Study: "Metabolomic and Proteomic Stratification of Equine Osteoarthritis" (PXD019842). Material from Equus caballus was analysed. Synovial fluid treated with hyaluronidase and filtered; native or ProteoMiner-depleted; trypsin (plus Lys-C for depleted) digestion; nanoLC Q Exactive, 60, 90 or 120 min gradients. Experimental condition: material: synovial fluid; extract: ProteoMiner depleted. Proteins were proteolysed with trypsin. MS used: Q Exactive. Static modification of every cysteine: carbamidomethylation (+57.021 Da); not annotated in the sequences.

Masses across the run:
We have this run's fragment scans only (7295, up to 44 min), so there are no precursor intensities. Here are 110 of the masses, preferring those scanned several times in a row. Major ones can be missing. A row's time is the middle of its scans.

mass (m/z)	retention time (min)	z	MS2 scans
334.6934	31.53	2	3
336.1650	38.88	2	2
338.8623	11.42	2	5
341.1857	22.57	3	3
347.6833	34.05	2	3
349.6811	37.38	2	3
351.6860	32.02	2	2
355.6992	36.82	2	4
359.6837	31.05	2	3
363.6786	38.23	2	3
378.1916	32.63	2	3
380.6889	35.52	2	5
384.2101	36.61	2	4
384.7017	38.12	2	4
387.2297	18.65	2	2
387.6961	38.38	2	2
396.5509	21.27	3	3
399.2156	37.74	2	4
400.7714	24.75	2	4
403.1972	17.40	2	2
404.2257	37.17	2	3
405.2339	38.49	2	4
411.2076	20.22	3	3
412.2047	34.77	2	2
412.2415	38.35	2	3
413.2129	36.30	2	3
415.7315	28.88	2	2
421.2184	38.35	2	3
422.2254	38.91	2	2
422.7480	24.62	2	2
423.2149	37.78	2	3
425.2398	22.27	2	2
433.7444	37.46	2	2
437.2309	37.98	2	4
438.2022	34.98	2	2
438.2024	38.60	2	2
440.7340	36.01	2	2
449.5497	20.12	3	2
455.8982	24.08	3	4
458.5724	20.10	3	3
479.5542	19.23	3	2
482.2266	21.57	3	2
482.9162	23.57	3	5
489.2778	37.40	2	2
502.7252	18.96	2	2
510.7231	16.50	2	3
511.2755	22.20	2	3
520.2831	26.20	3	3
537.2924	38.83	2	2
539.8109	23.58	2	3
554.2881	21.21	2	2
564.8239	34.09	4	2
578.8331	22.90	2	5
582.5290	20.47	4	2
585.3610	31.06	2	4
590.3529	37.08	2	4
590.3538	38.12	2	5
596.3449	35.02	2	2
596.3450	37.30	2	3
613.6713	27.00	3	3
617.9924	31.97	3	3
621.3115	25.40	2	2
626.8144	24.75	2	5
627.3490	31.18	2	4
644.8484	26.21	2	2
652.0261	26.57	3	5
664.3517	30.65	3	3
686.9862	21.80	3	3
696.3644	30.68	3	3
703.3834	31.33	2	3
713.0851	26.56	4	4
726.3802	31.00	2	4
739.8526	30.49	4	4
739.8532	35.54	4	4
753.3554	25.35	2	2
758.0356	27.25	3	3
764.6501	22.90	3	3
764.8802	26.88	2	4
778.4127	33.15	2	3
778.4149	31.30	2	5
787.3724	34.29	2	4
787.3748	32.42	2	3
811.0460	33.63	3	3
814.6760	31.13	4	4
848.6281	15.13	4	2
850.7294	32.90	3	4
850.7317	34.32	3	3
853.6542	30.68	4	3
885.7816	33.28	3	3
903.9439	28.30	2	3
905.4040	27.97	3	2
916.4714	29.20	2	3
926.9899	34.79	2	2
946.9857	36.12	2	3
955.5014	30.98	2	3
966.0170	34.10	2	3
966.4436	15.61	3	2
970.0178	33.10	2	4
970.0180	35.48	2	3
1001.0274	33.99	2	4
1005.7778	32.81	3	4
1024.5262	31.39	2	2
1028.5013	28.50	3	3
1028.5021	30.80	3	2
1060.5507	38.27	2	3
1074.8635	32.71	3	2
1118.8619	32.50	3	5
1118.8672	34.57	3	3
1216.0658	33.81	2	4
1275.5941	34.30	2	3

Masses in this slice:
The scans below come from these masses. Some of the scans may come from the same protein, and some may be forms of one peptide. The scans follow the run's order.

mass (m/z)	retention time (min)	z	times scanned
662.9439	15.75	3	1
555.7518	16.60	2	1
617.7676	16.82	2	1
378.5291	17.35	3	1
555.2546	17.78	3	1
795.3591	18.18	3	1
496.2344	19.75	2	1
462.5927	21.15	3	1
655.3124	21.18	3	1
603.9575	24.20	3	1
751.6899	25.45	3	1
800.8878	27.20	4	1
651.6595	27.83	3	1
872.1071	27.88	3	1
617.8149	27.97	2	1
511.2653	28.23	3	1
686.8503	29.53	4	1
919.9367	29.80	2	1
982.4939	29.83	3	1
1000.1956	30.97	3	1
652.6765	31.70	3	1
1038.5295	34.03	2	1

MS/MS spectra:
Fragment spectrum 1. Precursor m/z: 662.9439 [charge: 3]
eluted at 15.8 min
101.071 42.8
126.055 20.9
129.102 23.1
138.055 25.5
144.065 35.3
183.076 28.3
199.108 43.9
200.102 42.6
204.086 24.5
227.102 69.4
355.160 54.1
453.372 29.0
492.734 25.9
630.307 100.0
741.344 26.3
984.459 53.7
Peak identities: y5 = 630.307, y8 +PEQ = 984.459, y8++ = 492.734, b2 +AQ = 200.102, y1-H2O = 129.102, y6-NH3 = 741.344, b2-NH3 = 183.076, internal-PE-CO = 199.108, internal-PE = 227.102, internal-PEQ = 355.160, imm(Q) = 101.071
Interpretation: AQDEDGDGQSPEQPEQEK
Assignment confidence: weak, 60%
Lower-ranked matches: none
Source protein: Lymphocyte specific protein 1 (LSP1, A0A9L0SA76), if the peptide is right

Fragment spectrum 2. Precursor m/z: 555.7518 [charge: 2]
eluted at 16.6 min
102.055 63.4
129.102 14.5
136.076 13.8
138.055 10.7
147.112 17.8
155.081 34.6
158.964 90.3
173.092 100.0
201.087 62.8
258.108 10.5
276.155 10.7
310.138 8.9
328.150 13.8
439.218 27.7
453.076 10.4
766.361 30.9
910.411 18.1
Peak identities: y1 +K = 147.112, y2 +E = 276.155, y3 +Y = 439.218, y6 +PTE = 766.361, y8 +GS = 910.411, b2 +AE = 201.087, b3 +G = 258.108, y1-H2O = 129.102, a2 = 173.092, internal-PTE-H2O = 310.138, internal-PTE = 328.150, imm(E) = 102.055, imm(Y) = 136.076
Interpretation: AEGSPTEYEK
Assignment confidence: very strong, 99%
Lower-ranked matches: none
Source protein: Aldo-keto reductase family 1 member A1 (NASP, F7CBN0)

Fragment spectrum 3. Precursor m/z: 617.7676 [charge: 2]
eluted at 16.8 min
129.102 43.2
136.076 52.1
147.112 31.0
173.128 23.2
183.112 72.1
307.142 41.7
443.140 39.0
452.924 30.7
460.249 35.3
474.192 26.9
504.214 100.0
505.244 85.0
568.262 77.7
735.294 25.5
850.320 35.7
Peak identities: y1 +K = 147.112, y2 +C = 307.142, y4 +PT = 505.244, y6 +DD = 735.294, y7 +D = 850.320, y8++ +P = 474.192, y1-H2O = 129.102, b2-H2O = 183.112, a2 = 173.128, internal-PDDD = 443.140
Interpretation: LSSPDDDPTCK
Assignment confidence: very strong, 99%
Lower-ranked matches: none
Source protein: dipeptidyl-peptidase IV (DPP8, A0A5F5PFD8)

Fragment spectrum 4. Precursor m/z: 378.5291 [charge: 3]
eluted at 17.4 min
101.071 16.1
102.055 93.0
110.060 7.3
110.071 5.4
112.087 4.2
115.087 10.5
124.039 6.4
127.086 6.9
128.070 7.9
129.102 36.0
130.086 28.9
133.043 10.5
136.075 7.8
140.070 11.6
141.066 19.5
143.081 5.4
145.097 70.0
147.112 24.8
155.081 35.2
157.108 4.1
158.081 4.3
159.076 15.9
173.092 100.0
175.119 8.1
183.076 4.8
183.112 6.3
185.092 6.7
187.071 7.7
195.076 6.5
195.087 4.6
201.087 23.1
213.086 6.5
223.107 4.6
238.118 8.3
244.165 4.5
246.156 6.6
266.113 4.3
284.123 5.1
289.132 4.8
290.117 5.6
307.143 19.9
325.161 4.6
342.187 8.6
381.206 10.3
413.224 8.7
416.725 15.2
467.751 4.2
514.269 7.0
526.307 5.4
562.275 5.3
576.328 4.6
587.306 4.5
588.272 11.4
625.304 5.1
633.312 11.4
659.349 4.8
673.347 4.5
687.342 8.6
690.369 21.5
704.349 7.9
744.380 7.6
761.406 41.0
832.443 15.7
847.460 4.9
Peak identities: y1 +K = 147.112, y2 +C = 307.143, y4 +RI = 576.328, y5 +N = 690.369, y6 +A = 761.406, y6++ = 381.206, y7 +A = 832.443, y7++ = 416.725, b2 +AE = 201.087, y1-H2O = 129.102, y1-NH3 = 130.086, y2-H2O = 289.132, y2-NH3 = 290.117, y5-NH3 = 673.347, y6-NH3 = 744.380, b2-H2O = 183.076, b3-H2O = 284.123, a2 = 173.092, internal-ANR = 342.187, internal-AANR = 413.224, imm(E) = 102.055, imm(R-NH3) = 112.087, imm(C(cam)) = 133.043
Interpretation: AETAANRICK
Assignment confidence: very strong, 99%
Lower-ranked matches: none
Source protein: F-actin cross-linking protein (ACTN4, A0A3Q2GVL2)

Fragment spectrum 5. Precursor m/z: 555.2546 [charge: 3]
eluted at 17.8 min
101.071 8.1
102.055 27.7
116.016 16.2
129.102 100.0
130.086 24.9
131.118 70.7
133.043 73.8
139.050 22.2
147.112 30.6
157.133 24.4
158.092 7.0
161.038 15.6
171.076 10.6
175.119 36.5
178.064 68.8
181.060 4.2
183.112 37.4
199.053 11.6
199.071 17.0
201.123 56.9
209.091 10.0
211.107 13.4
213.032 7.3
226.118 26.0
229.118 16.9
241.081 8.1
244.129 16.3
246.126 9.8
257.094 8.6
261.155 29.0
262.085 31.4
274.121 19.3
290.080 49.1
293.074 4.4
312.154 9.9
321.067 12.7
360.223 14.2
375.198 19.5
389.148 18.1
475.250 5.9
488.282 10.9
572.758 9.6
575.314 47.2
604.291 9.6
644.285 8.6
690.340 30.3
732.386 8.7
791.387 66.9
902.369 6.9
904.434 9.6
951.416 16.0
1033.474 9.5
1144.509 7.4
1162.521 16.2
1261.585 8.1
Peak identities: y1 +K = 147.112, y2 +N = 261.155, y3 +V = 360.223, y4 +D = 475.250, y5 +E = 604.291, y6 +K = 732.386, y8 +GD = 904.434, y9 +E = 1033.474, y10 +E = 1162.521, y11 +V = 1261.585, b2 +LC = 274.121, y1-H2O = 129.102, y1-NH3 = 130.086, y2-NH3 = 244.129, y10-H2O = 1144.509, y10-H2O++ = 572.758, a2 = 246.126, imm(E) = 102.055, imm(C(cam)) = 133.043
Interpretation: LCEVEEGDKEDVNK
Assignment confidence: very strong, 99%
Lower-ranked matches: none
Source protein: Aldehyde dehydrogenase 1A1 (ALDH1A1, P15437)
Probably mixed in: CCTDSLAER/2 at m/z 556.23, with y1 = 175.119, b2 = 321.067, y3 = 375.198, y4 = 488.282, y5 = 575.314, y6 = 690.340, y7 = 791.387, y8 = 951.416

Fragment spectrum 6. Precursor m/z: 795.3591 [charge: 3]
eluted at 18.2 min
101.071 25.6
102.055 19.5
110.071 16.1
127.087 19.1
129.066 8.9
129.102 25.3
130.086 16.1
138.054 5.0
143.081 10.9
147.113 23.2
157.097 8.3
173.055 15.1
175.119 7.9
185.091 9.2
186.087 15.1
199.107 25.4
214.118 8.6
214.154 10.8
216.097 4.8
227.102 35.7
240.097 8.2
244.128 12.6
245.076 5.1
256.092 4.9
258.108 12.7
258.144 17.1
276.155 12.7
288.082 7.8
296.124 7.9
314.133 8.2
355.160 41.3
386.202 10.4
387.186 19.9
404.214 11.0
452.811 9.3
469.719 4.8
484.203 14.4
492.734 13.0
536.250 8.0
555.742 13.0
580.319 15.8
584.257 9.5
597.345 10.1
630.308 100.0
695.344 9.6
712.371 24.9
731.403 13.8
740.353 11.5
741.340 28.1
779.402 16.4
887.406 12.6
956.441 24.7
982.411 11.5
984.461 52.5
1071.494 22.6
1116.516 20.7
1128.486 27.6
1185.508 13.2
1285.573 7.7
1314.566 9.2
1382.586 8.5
Peak identities: y1 +K = 147.113, y2 +E = 276.155, y3 +Q = 404.214, y5 +PE = 630.308, y7 +EQ = 887.406, y8 +P = 984.461, y8++ = 492.734, y9 +S = 1071.494, y9++ = 536.250, b5 = 597.345, b6 +D = 712.371, b8 +ED = 956.441, b10 +GD = 1128.486, b11 +G = 1185.508, y1-H2O = 129.102, y1-NH3 = 130.086, y2-H2O = 258.144, y3-H2O = 386.202, y3-NH3 = 387.186, y6-H2O = 740.353, y6-NH3 = 741.340, b5-NH3 = 580.319, b6-NH3 = 695.344, b8-H2O++ = 469.719, b10-H2O++ = 555.742, b11-H2O++ = 584.257, b13-H2O = 1382.586, b18-NH3++ = 982.411, a1 = 101.071, a2 = 214.154, internal-SP-CO = 157.097, internal-DG = 173.055, internal-SP = 185.091, internal-GQ = 186.087, internal-PE-CO = 199.107, internal-QS = 216.097, internal-PE = 227.102, internal-EQ-H2O = 240.097, internal-DE = 245.076, internal-EQ = 258.108, internal-DGD = 288.082, internal-SPE-H2O = 296.124, internal-SPE = 314.133, internal-PEQ = 355.160, internal-EQPE = 484.203, imm(E) = 102.055
Interpretation: QLRAQDEDGDGQSPEQPEQEK
Assignment confidence: very strong, 99%
Lower-ranked matches: none
Source protein: Lymphocyte specific protein 1 (LSP1, A0A9L0SA76)

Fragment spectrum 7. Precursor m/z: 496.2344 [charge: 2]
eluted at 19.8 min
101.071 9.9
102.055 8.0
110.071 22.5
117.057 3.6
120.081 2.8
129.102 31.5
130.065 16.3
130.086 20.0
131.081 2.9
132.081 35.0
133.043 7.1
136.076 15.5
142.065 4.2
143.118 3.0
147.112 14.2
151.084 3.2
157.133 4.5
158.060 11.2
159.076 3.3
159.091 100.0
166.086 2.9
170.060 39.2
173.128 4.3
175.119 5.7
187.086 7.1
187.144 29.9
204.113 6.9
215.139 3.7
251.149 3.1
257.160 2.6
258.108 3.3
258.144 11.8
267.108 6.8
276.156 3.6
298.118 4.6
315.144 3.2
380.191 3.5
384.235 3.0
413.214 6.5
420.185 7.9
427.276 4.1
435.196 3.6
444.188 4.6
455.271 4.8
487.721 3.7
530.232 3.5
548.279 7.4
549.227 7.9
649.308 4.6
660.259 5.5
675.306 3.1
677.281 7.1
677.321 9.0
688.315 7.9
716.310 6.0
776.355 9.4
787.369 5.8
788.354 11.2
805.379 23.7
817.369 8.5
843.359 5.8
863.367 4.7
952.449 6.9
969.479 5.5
Peak identities: none made
Interpretation: no reliable match

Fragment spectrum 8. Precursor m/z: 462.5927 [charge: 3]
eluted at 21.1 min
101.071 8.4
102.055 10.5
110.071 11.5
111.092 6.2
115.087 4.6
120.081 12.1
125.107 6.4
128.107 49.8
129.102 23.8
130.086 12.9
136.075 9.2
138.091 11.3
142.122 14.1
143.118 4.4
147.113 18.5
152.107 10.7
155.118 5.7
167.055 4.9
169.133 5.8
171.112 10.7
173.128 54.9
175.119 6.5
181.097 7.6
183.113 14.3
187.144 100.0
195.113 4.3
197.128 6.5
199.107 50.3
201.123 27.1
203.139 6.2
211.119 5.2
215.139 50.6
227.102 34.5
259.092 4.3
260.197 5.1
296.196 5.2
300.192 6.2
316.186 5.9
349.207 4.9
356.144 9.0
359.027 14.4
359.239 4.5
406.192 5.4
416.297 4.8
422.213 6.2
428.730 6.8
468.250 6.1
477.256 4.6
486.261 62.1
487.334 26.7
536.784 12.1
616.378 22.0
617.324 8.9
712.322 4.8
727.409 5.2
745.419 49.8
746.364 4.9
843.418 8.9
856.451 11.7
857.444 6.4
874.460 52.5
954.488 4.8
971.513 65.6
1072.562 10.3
Peak identities: y1 +K = 147.113, y2 +L = 260.197, y3 +R = 416.297, y4 +A = 487.334, y5 +E = 616.378, y6 +E = 745.419, y7 +E = 874.460, y8 +P = 971.513, y8++ = 486.261, y9 +T = 1072.562, y9++ = 536.784, b2 +VT = 201.123, y1-H2O = 129.102, y1-NH3 = 130.086, y6-H2O = 727.409, y7-H2O = 856.451, y7-H2O++ = 428.730, y8-NH3 = 954.488, y8-H2O++ = 477.256, b2-H2O = 183.113, b3-H2O = 296.196, a2 = 173.128, internal-TP-CO = 171.112, internal-TP-H2O = 181.097, internal-TL-CO = 187.144, internal-TL-H2O = 197.128, internal-TP = 199.107, internal-TL = 215.139, internal-PE = 227.102, internal-EE = 259.092, internal-TLT = 316.186, internal-PEE = 356.144, internal-PEEEAR = 712.322, imm(E) = 102.055
Interpretation: VTLTPEEEARLK
Assignment confidence: very strong, 99%
Lower-ranked matches: none
Source protein: L-lactate dehydrogenase (LDHA, A0A9L0S7B8)

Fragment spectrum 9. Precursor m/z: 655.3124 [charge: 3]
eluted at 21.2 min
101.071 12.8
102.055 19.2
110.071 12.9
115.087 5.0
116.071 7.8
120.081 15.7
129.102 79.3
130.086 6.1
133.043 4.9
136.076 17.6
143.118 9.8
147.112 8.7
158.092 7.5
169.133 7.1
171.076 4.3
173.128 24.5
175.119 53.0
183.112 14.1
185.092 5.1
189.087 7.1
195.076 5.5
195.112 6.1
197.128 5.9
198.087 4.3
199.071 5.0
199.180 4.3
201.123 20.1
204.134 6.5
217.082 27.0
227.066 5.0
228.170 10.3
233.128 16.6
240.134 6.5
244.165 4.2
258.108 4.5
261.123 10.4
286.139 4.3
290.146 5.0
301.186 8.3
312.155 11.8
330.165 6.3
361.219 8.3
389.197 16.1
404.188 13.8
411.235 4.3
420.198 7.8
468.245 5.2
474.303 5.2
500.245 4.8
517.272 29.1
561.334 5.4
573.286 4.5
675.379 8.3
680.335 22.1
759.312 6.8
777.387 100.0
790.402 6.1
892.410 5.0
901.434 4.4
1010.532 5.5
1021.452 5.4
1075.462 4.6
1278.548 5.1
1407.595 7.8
Peak identities: y1 +R = 175.119, y2 +D = 290.146, y3 +N = 404.188, y4 +L = 517.272, y5 +Y = 680.335, y6 +P = 777.387, y6++ = 389.197, y7 +D = 892.410, y8 +E = 1021.452, y10 +EQ = 1278.548, y11 +E = 1407.595, b2 +IS = 201.123, b3 +E = 330.165, y1-NH3 = 158.092, y4-NH3 = 500.245, b2-H2O = 183.112, b3-H2O = 312.155, a2 = 173.128, internal-SE-CO = 189.087, internal-SE-H2O = 199.071, internal-SE = 217.082, internal-VK = 228.170, internal-PY-CO = 233.128, internal-EQ = 258.108, internal-PY = 261.123, imm(Q) = 101.071, imm(E) = 102.055, imm(Y) = 136.076
Interpretation: ISEVKEEQEDPYLNDR
Assignment confidence: very strong, 99%
Lower-ranked matches: none
Source protein: Fibulin-1 (FBLN1, A0A3Q2GXX5)

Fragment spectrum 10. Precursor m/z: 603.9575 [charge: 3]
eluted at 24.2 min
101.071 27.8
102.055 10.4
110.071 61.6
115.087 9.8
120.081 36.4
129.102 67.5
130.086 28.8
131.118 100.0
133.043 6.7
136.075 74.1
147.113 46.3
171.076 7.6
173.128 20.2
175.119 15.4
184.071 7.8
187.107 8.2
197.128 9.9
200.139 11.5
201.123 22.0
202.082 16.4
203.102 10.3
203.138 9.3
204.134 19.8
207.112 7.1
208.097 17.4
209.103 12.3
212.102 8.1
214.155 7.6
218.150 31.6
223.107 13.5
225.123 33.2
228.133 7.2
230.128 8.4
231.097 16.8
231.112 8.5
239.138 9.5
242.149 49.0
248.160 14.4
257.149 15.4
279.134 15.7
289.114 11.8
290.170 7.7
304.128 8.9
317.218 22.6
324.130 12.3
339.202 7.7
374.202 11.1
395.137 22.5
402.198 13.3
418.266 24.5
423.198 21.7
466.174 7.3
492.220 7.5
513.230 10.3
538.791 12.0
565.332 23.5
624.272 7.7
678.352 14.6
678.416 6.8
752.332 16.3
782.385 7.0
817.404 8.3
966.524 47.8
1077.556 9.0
Peak identities: y1 +K = 147.113, y2 +G = 204.134, y3 +I = 317.218, y7 = 782.385, b2 +HA = 209.103, b3 +D = 324.130, b4 +V = 423.198, b4++ = 212.102, b6 +SN = 624.272, b7 +Q = 752.332, y1-H2O = 129.102, y1-NH3 = 130.086, y2-NH3 = 187.107, b5-H2O = 492.220, b6-NH3++ = 304.128, internal-AIG = 242.149, internal-YAC = 395.137, internal-ACYA = 466.174, imm(Q) = 101.071, imm(H) = 110.071, imm(C(cam)) = 133.043, imm(Y) = 136.075
Interpretation: HADVSNQLYACYAIGK
Assignment confidence: very strong, 99%
Lower-ranked matches: none
Source protein: Vacuolar proton pump subunit B (ATP6V1B2, F6Y4J0)

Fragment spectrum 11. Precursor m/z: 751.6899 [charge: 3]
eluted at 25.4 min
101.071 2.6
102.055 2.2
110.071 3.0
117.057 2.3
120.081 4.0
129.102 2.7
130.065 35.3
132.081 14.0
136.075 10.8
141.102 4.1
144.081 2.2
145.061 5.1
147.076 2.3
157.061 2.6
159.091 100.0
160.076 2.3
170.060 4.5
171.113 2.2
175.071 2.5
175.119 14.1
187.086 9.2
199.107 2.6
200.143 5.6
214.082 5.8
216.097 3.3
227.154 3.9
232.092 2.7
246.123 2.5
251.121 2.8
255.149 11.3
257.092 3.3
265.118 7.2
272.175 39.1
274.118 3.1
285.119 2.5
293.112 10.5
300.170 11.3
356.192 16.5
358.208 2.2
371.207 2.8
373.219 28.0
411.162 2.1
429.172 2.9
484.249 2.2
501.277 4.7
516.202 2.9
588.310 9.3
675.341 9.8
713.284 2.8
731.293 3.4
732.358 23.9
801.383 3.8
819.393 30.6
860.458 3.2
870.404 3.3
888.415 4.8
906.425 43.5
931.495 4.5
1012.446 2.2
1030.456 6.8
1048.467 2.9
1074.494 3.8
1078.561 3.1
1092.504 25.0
Peak identities: y1 +R = 175.119, y3 +PT = 373.219, y4 +Q = 501.277, y5 +S = 588.310, y6 +S = 675.341, y7 +G = 732.358, y8 +S = 819.393, y9 +S = 906.425, y10 +W = 1092.504, b2 +WI = 300.170, b3 +A = 371.207, b12 = 1048.467, y3-NH3 = 356.192, y4-NH3 = 484.249, y8-H2O = 801.383, y9-H2O = 888.415, y10-H2O = 1074.494, b12-H2O = 1030.456, a2 = 272.175, internal-GS = 145.061, internal-SS-CO = 147.076, internal-SS-H2O = 157.061, internal-PT-CO = 171.113, internal-SS = 175.071, internal-PT = 199.107, internal-GSS-H2O = 214.082, internal-SQ = 216.097, internal-GSS = 232.092, internal-WS-CO = 246.123, internal-WS = 274.118, imm(Q) = 101.071, imm(W) = 159.091
Interpretation: WIAGSSGTGSGSIWSSGSSQPTR
Assignment confidence: very strong, 99%
Lower-ranked matches: none
Source protein: Fibrinogen alpha chain (FGA, A0A3Q2HTG2)

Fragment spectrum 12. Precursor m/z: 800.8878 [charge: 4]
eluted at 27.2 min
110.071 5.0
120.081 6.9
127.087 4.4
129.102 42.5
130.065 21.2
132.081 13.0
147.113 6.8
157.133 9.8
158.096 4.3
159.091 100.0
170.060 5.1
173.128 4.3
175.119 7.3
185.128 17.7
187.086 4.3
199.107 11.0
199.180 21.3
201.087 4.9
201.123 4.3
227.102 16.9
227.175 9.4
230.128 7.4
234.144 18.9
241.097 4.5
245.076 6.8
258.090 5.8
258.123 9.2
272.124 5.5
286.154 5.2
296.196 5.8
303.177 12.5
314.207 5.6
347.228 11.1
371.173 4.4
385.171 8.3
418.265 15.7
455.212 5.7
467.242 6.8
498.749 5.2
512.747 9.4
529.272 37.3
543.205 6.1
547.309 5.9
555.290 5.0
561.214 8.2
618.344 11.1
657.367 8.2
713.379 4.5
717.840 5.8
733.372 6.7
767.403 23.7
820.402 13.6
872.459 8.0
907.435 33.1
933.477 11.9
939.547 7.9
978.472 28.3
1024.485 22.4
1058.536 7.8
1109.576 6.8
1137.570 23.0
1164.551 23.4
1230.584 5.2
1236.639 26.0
Peak identities: y1 +R = 175.119, y2 +Q = 303.177, y4 +PE = 529.272, y5 +K = 657.367, y7 +SQ = 872.459, y8 +W = 1058.536, y10 +GD = 1230.584, y12++ +GF = 717.840, b2 +LL = 227.175, b3 +S = 314.207, b9 = 939.547, y2-NH3 = 286.154, b3-H2O = 296.196, a2 = 199.180, internal-PSEA = 385.171, internal-PELD = 455.212, imm(F) = 120.081, imm(W) = 159.091
Interpretation: LLSLKPSEAPELDEDEGFGDWSQKPEQR
Assignment confidence: strong, 90%
Lower-ranked matches: none
Source protein: Lymphocyte specific protein 1 (LSP1, A0A9L0SA76)
Probably mixed in: LAVTTHGSPCLVWASSDAEALSK/3 at m/z 800.73, with y1 = 147.113, b2 = 185.128, y2 = 234.144, y3 = 347.228, y4 = 418.265, y5 = 547.309, y6 = 618.344, y7 = 733.372, b8 = 767.403, y8 = 820.402, y9 = 907.435, y10 = 978.472, b10 = 1024.485, b11 = 1137.570, y11 = 1164.551, b12 = 1236.639

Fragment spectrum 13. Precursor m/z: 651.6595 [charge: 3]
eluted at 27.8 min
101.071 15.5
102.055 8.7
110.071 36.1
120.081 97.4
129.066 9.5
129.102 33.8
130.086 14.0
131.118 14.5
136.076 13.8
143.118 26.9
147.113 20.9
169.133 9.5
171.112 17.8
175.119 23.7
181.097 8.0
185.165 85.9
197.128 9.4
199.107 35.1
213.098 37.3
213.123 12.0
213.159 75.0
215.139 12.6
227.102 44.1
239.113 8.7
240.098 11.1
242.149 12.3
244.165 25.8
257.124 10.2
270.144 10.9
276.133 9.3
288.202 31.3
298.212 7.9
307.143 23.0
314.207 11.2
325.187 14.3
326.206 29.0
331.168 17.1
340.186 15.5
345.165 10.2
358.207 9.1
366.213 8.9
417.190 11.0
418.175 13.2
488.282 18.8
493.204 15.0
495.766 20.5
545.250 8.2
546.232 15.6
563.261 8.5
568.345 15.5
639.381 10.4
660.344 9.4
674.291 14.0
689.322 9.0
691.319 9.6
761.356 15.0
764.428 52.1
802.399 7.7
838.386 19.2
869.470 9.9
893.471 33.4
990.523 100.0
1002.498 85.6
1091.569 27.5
Peak identities: y1 +K = 147.113, y2 +C = 307.143, y4 +QQ = 563.261, y5 +Q = 691.319, y6 +F = 838.386, b2 +LQ = 242.149, b5 +FRD = 660.344, b9 = 1002.498, y1-H2O = 129.102, y1-NH3 = 130.086, y3-H2O = 417.190, y3-NH3 = 418.175, y4-H2O = 545.250, y4-NH3 = 546.232, y5-NH3 = 674.291, imm(Q) = 101.071, imm(F) = 120.081
Interpretation: LQFRDVAGDIFQQQCK
Assignment confidence: very strong, 99%
Lower-ranked matches: none
Source protein: Glucose-6-phosphate 1-dehydrogenase (G6PD, F7DMG5)
Probably mixed in: VLTPELYAELR/2 at m/z 652.37, with y1 = 175.119, b2 = 213.159, y2 = 288.202, b3 = 314.207, y4 = 488.282, y6 = 764.428, y7 = 893.471, y8 = 990.523, y9 = 1091.569

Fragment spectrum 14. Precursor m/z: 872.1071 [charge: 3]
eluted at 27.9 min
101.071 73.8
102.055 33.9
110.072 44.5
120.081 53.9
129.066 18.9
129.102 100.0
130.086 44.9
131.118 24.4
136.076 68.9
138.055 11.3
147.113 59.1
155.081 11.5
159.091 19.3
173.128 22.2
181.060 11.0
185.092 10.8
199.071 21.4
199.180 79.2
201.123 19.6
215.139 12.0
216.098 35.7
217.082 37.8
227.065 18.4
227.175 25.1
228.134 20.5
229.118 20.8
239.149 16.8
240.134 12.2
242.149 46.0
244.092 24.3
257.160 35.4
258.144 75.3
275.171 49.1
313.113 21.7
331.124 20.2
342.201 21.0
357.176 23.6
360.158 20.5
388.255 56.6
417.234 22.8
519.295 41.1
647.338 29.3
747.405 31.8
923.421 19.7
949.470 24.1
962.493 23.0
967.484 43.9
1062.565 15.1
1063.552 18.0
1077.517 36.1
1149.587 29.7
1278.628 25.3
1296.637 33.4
Peak identities: y1 +K = 147.113, y2 +Q = 275.171, y3 +I = 388.255, y4 +M = 519.295, y6 +VE = 747.405, y8 +SQ = 962.493, y9 +D = 1077.517, b2 +LL = 227.175, b3 +D = 342.201, b9 = 967.484, b12 +LSE = 1296.637, y1-H2O = 129.102, y1-NH3 = 130.086, y2-H2O = 257.160, y2-NH3 = 258.144, b9-H2O = 949.470, b10-H2O = 1062.565, b11-H2O = 1149.587, b12-H2O = 1278.628, a2 = 199.180, internal-LS-CO = 173.128, internal-SE-H2O = 199.071, internal-LS = 201.123, internal-SQ = 216.098, internal-SE = 217.082, internal-QV = 228.134, internal-LD = 229.118, internal-LQ = 242.149, internal-QD = 244.092, internal-QDS-H2O = 313.113, internal-QDS = 331.124, internal-LQD = 357.176, internal-VEM = 360.158, imm(Q) = 101.071, imm(E) = 102.055, imm(H) = 110.072
Interpretation: LLDLSHSNSLSELQDSQVEMIQK
Assignment confidence: very strong, 99%
Lower-ranked matches: none
Source protein: Uncharacterized protein (A0A3Q2GVX6)

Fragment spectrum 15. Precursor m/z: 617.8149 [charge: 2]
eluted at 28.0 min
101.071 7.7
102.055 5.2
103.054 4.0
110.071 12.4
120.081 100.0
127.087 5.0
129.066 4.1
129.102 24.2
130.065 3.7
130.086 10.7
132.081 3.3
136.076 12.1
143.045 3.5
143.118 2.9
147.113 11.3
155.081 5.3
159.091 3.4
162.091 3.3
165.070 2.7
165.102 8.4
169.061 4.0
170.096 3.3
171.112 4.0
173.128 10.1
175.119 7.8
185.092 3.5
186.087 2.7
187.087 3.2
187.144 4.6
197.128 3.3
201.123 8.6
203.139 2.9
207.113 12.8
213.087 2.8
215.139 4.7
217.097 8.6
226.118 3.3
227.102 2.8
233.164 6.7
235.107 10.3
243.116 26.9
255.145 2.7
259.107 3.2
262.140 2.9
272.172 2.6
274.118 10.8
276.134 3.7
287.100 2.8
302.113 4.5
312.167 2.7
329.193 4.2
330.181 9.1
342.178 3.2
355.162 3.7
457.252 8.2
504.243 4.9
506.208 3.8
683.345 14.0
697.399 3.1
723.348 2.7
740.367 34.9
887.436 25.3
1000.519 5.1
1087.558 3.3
Peak identities: y1 +R = 175.119, y2 +P = 272.172, y3 +G = 329.193, y4 +Q = 457.252, y6 +PE = 683.345, y6++ = 342.178, y7 +G = 740.367, y8 +F = 887.436, y9 +L = 1000.519, y10 +S = 1087.558, b2 +FS = 235.107, y2-NH3 = 255.145, y3-NH3 = 312.167, y7-NH3 = 723.348, b2-H2O = 217.097, b3-H2O = 330.181, a2 = 207.113, internal-GP-CO = 127.087, internal-GP = 155.081, internal-SL-CO = 173.128, internal-QG = 186.087, internal-SL = 201.123, internal-PE = 227.102, internal-PEQ = 355.162, imm(Q) = 101.071, imm(E) = 102.055, imm(F) = 120.081
Interpretation: FSLFGPEQGPR
Assignment confidence: very strong, 99%
Lower-ranked matches: none
Source protein: Uncharacterized protein (A0A3Q2GVX6)

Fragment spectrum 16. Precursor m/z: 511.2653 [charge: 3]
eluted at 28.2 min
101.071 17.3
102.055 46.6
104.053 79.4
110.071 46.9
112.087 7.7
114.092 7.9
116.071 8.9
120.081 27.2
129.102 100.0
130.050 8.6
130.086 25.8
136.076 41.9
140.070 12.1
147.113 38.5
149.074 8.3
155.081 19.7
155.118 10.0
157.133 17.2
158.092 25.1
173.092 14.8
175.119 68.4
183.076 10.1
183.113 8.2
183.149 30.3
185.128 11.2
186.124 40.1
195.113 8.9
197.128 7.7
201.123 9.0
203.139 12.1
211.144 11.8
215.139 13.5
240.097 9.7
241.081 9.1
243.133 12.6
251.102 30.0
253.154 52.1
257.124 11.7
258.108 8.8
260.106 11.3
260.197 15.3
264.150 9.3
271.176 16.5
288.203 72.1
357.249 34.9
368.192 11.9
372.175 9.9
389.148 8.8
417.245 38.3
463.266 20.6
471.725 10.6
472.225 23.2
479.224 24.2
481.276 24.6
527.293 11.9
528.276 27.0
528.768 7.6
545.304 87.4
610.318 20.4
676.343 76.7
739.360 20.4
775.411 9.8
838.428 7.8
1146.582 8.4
Peak identities: y1 +R = 175.119, y2 +L = 288.203, y3 +E = 417.245, y4 +Q = 545.304, y5 +M = 676.343, y6 +V = 775.411, y9 +LEE = 1146.582, b3 +EAG = 258.108, y1-NH3 = 158.092, y2-NH3 = 271.176, y4-H2O = 527.293, y4-NH3 = 528.276, y4-H2O++ = 264.150, b2-H2O = 183.076, b3-H2O = 240.097, b4-H2O = 368.192, b5-H2O = 481.276, b6-H2O = 610.318, b7-H2O = 739.360, b8-H2O = 838.428, a1 = 102.055, a2 = 173.092, internal-GK = 186.124, internal-LE-CO = 215.139, internal-LE = 243.133, internal-MQ = 260.106, internal-LEE = 372.175, internal-MQE = 389.148, imm(Q) = 101.071, imm(M) = 104.053, imm(R-NH3) = 112.087
Interpretation: EAGKLEEVMQELR
Assignment confidence: very strong, 99%
Lower-ranked matches: none
Source protein: Coronin (CORO1B, F7CVF5)

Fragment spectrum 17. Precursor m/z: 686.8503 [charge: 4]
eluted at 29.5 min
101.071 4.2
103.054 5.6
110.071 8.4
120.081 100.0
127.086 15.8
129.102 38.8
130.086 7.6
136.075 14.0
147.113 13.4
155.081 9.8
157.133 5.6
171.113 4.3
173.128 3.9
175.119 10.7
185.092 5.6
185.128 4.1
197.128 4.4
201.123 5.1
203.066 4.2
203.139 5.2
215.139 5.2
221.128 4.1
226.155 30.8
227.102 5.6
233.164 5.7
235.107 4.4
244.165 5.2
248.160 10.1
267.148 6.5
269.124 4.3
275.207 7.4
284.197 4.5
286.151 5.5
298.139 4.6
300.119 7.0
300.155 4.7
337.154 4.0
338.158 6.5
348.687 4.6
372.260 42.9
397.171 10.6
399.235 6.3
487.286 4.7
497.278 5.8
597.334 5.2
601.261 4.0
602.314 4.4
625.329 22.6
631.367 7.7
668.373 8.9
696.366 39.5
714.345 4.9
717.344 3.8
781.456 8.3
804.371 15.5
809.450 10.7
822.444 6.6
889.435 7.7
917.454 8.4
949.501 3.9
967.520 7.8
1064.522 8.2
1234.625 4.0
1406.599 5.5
Peak identities: y1 +K = 147.113, y2 +K = 275.207, y3 +P = 372.260, y4 +D = 487.286, y5 +D = 602.314, y6 +D = 717.344, y7 +S = 804.371, y8 +L = 917.454, y9 +F = 1064.522, y11 +GL = 1234.625, y16++ = 889.435, b2 +ER = 286.151, b3 +I = 399.235, b5 +PE = 625.329, b6 +A = 696.366, b6++ = 348.687, b7 +L = 809.450, b9 +TG = 967.520, y1-H2O = 129.102, y1-NH3 = 130.086, b2-NH3 = 269.124, b9-H2O = 949.501, a5 = 597.334, a6 = 668.373, a7 = 781.456, internal-GP-CO = 127.086, internal-GP = 155.081, internal-AL-CO = 157.133, internal-GL = 171.113, internal-LS-CO = 173.128, internal-PS = 185.092, internal-AL = 185.128, internal-LT-H2O = 197.128, internal-LS = 201.123, internal-SD = 203.066, internal-LT = 215.139, internal-PK = 226.155, internal-PE = 227.102, internal-PEA = 298.139, internal-PSD = 300.119, internal-PPSD = 397.171, internal-PPSDFG = 601.261, imm(F) = 120.081
Interpretation: ERIPEALTGPPSDFGLFLSDDDPKK
Assignment confidence: very strong, 99%
Lower-ranked matches: none
Source protein: Talin 1 (TLN1, A0A9L0T6A2)

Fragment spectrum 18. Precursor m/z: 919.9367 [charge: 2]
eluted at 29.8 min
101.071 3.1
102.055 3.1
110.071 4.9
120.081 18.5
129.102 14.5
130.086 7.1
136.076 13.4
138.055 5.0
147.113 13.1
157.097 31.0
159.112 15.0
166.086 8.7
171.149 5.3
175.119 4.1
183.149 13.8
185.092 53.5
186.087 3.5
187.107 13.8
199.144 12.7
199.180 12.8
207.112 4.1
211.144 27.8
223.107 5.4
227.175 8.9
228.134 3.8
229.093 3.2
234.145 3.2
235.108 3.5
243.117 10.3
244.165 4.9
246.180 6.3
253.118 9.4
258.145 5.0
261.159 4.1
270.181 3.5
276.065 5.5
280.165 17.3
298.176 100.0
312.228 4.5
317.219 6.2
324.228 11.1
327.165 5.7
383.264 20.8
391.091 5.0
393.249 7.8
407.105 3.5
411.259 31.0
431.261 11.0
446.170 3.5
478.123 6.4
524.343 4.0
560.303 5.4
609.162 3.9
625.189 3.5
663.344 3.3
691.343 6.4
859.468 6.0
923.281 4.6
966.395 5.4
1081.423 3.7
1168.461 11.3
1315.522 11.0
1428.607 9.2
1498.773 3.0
Peak identities: y1 +K = 147.113, y2 +V = 246.180, y3 +A = 317.219, y4 +N = 431.261, y5 +E = 560.303, y6 +M = 691.343, y8 +CD = 966.395, y9 +D = 1081.423, y10 +S = 1168.461, y11 +F = 1315.522, y12 +I = 1428.607, b2 +SP = 185.092, b3 +L = 298.176, b4 +I = 411.259, b5 +I = 524.343, y1-H2O = 129.102, y1-NH3 = 130.086, b3-H2O = 280.165, b4-H2O = 393.249, a2 = 157.097, a3 = 270.181, a4 = 383.264, internal-PL-CO = 183.149, internal-NA = 186.087, internal-LI-CO = 199.180, internal-FS-CO = 207.112, internal-PL = 211.144, internal-LI = 227.175, internal-FS = 235.108, internal-IF = 261.159, internal-DC = 276.065, internal-PLI = 324.228, internal-DCD = 391.091, internal-CDM = 407.105, internal-MENA = 446.170, internal-SDCD = 478.123, imm(E) = 102.055, imm(F) = 120.081
Interpretation: SPLIIFSDCDMENAVK
Assignment confidence: very strong, 99%
Lower-ranked matches: none
Source protein: 4-trimethylaminobutyraldehyde dehydrogenase (A0A9L0S1T3)

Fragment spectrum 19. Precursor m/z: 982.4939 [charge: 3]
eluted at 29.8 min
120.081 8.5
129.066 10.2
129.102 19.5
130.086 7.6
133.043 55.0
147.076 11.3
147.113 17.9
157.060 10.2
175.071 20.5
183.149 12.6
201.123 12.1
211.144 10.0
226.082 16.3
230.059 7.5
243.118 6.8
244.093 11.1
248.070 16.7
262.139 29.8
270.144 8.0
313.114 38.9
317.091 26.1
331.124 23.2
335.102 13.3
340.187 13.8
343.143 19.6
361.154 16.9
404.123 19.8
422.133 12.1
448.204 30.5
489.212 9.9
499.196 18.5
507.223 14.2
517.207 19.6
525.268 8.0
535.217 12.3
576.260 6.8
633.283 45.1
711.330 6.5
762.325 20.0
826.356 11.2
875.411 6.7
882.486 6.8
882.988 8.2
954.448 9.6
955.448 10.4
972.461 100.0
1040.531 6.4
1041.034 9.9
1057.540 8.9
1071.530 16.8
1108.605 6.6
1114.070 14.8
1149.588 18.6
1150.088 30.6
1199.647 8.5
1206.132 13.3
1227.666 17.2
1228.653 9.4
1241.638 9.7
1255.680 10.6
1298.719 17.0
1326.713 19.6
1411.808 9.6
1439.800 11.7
Peak identities: y1 +K = 147.113, y2 +D = 262.139, y4 +GE = 448.204, y5 +Q = 576.260, y6 +G = 633.283, y7 +E = 762.325, y8 +L = 875.411, y9 +P = 972.461, y10 +V = 1071.530, y12 +GI = 1241.638, y17++ = 882.486, y20++ +NSD = 1040.531, y21++ +F = 1114.070, y22++ +A = 1149.588, y23++ +I = 1206.132, b2 +SS = 175.071, b3 +C = 335.102, b4 +S = 422.133, b5 +L = 535.217, y1-H2O = 129.102, y1-NH3 = 130.086, y9-H2O = 954.448, b2-H2O = 157.060, b3-H2O = 317.091, b4-H2O = 404.123, b5-H2O = 517.207, a2 = 147.076, a5 = 507.223, internal-PL-CO = 183.149, internal-SL = 201.123, internal-PL = 211.144, internal-SC-H2O = 230.059, internal-SC = 248.070, internal-PLE = 340.187, internal-CSL-H2O = 343.143, internal-CSL = 361.154, internal-PLEGQ = 525.268, imm(F) = 120.081, imm(C(cam)) = 133.043, y17++ M+1 = 882.988, y9-H2O M+1 = 955.448, y20++ M+1 = 1041.034, y22++ M+1 = 1150.088
Interpretation: SSCSLIAFNSDRPGVLGIVPLEGQGEDK
Assignment confidence: very strong, 99%
Lower-ranked matches: none
Source protein: Coronin (CORO7, F7ALQ9)

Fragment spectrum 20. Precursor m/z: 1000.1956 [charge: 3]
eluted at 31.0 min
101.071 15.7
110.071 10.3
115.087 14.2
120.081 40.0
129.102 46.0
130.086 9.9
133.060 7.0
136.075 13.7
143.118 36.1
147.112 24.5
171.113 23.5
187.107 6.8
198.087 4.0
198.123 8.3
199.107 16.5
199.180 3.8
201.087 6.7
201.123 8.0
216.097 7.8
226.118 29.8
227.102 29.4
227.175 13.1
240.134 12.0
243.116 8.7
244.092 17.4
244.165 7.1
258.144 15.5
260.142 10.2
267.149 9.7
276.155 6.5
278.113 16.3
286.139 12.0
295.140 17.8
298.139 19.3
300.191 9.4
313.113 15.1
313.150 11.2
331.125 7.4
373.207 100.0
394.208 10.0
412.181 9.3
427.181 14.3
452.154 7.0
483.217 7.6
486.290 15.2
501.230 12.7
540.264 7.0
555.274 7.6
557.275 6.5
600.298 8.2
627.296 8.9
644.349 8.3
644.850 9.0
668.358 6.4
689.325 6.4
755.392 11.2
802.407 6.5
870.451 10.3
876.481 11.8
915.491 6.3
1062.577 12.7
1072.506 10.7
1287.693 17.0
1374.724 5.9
Peak identities: y1 +K = 147.112, y2 +E = 276.155, y3 +P = 373.207, y3++ = 187.107, y4 +L = 486.290, y5++ +L = 300.191, y7 +YN = 876.481, y9 +SV = 1062.577, y11 +PQ = 1287.693, y11++ = 644.349, y12 +S = 1374.724, b2 +AV = 171.113, b3 +D = 286.139, b5 +QS = 501.230, b6 +V = 600.298, y1-H2O = 129.102, y1-NH3 = 130.086, b5-H2O = 483.217, a2 = 143.118, a3 = 258.144, internal-SPQ-H2O = 295.140, internal-PEA = 298.139, internal-DQS-H2O = 313.113, internal-SPQ = 313.150, internal-DQS = 331.125, internal-PEAE = 427.181, internal-PEAEL = 540.264, internal-PEAELS = 627.296, internal-PQSVYN = 689.325, imm(Q) = 101.071, imm(Y) = 136.075, y11++ M+1 = 644.850
Interpretation: AVDQSVLLMKPEAELSPQSVYNLLPEK
Assignment confidence: very strong, 99%
Lower-ranked matches: none
Source protein: Pregnancy zone protein (LOC100061763, F6REX3)

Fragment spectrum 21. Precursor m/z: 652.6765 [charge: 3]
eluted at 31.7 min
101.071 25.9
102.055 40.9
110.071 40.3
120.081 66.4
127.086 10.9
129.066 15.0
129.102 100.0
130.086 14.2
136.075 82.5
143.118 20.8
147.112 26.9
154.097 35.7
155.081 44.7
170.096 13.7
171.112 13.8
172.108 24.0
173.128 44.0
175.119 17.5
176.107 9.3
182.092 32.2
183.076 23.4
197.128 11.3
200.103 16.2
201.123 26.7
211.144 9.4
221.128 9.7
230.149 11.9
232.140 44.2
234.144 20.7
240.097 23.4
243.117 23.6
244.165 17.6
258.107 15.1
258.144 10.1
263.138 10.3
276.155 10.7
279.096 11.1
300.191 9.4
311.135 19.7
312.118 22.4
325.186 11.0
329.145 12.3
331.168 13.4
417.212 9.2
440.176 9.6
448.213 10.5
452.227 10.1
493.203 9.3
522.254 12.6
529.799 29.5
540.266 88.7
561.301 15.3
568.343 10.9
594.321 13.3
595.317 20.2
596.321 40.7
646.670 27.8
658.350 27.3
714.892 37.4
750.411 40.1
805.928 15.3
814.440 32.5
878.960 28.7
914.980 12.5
Peak identities: y1 +R = 175.119, y2 +G = 232.140, y4 +SE = 448.213, y5 +L = 561.301, y9++ = 529.799, y10++ +E = 594.321, y11++ +Q = 658.350, y12++ +L = 714.892, y13++ +A = 750.411, y14++ +Q = 814.440, y15++ +E = 878.960, b2 +QA = 200.103, b3 +E = 329.145, y14-NH3++ = 805.928, b2-H2O = 182.092, b2-NH3 = 183.076, b3-H2O = 311.135, b3-NH3 = 312.118, b4-NH3 = 440.176, a1 = 101.071, a2 = 172.108, parent-H2O+++ = 646.670, imm(E) = 102.055
Interpretation: QAEQALQELRDLLSEGR
Assignment confidence: very strong, 99%
Lower-ranked matches: none
Source protein: Uncharacterized protein (A0A3Q2GVX6)

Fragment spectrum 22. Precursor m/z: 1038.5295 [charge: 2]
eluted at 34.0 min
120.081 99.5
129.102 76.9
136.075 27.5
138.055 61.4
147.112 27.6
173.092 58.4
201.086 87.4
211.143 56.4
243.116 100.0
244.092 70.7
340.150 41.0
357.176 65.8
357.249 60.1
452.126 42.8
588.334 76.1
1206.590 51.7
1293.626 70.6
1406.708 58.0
Peak identities: y1 +K = 147.112, y3 +PL = 357.249, y6 +SGS = 588.334, y12 = 1206.590, y13 +S = 1293.626, y14 +L = 1406.708, b2 +AE = 201.086, y1-H2O = 129.102, a2 = 173.092, internal-PL = 211.143, internal-DQ = 244.092, internal-LDQ = 357.176, imm(F) = 120.081
Interpretation: AELDQLLSGFGLEDSGSPLK
Assignment confidence: strong, 90%
Lower-ranked matches: none
Source protein: Tensin 3 (TNS3, A0A3Q2I8X2)

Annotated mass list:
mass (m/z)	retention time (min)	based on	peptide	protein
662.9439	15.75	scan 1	AQDEDGDGQSPEQPEQEK (uncertain)	LSP1, if the peptide is right
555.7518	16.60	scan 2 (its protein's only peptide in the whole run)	AEGSPTEYEK	NASP (rests on one peptide)
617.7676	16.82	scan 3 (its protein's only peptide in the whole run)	LSSPDDDPTCK	DPP8 (rests on one peptide)
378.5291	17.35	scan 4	AETAANRICK	ACTN4
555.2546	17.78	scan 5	LCEVEEGDKEDVNK	ALDH1A1
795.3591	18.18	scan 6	QLRAQDEDGDGQSPEQPEQEK	LSP1
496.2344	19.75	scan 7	unknown	-
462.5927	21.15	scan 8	VTLTPEEEARLK	LDHA
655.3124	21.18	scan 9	ISEVKEEQEDPYLNDR	FBLN1
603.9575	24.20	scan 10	HADVSNQLYACYAIGK	ATP6V1B2
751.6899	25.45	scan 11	WIAGSSGTGSGSIWSSGSSQPTR	FGA
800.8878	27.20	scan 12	LLSLKPSEAPELDEDEGFGDWSQKPEQR	LSP1
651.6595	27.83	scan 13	LQFRDVAGDIFQQQCK	G6PD
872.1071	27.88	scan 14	LLDLSHSNSLSELQDSQVEMIQK	Uncharacterized protein (A0A3Q2GVX6)
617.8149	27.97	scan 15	FSLFGPEQGPR	Uncharacterized protein (A0A3Q2GVX6)
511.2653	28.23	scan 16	EAGKLEEVMQELR	CORO1B
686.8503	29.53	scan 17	ERIPEALTGPPSDFGLFLSDDDPKK	TLN1
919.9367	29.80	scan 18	SPLIIFSDCDMENAVK	4-trimethylaminobutyraldehyde dehydrogenase (A0A9L0S1T3)
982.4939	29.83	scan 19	SSCSLIAFNSDRPGVLGIVPLEGQGEDK	CORO7
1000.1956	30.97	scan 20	AVDQSVLLMKPEAELSPQSVYNLLPEK	Pregnancy zone protein (F6REX3)
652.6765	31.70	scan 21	QAEQALQELRDLLSEGR	Uncharacterized protein (A0A3Q2GVX6)
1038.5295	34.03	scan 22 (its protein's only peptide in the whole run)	AELDQLLSGFGLEDSGSPLK	TNS3 (rests on one peptide)

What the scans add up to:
- Scans 6 and 12: 2 peptides of Lymphocyte specific protein 1 (LSP1, A0A9L0SA76). These scans cover residues 240-288 of its 547 residues. Scan 1 may belong here too.
- Scans 14, 15 and 21: 3 peptides of Uncharacterized protein (A0A3Q2GVX6). These scans cover residues 78-100, 104-120 and 217-227 of its 346 residues.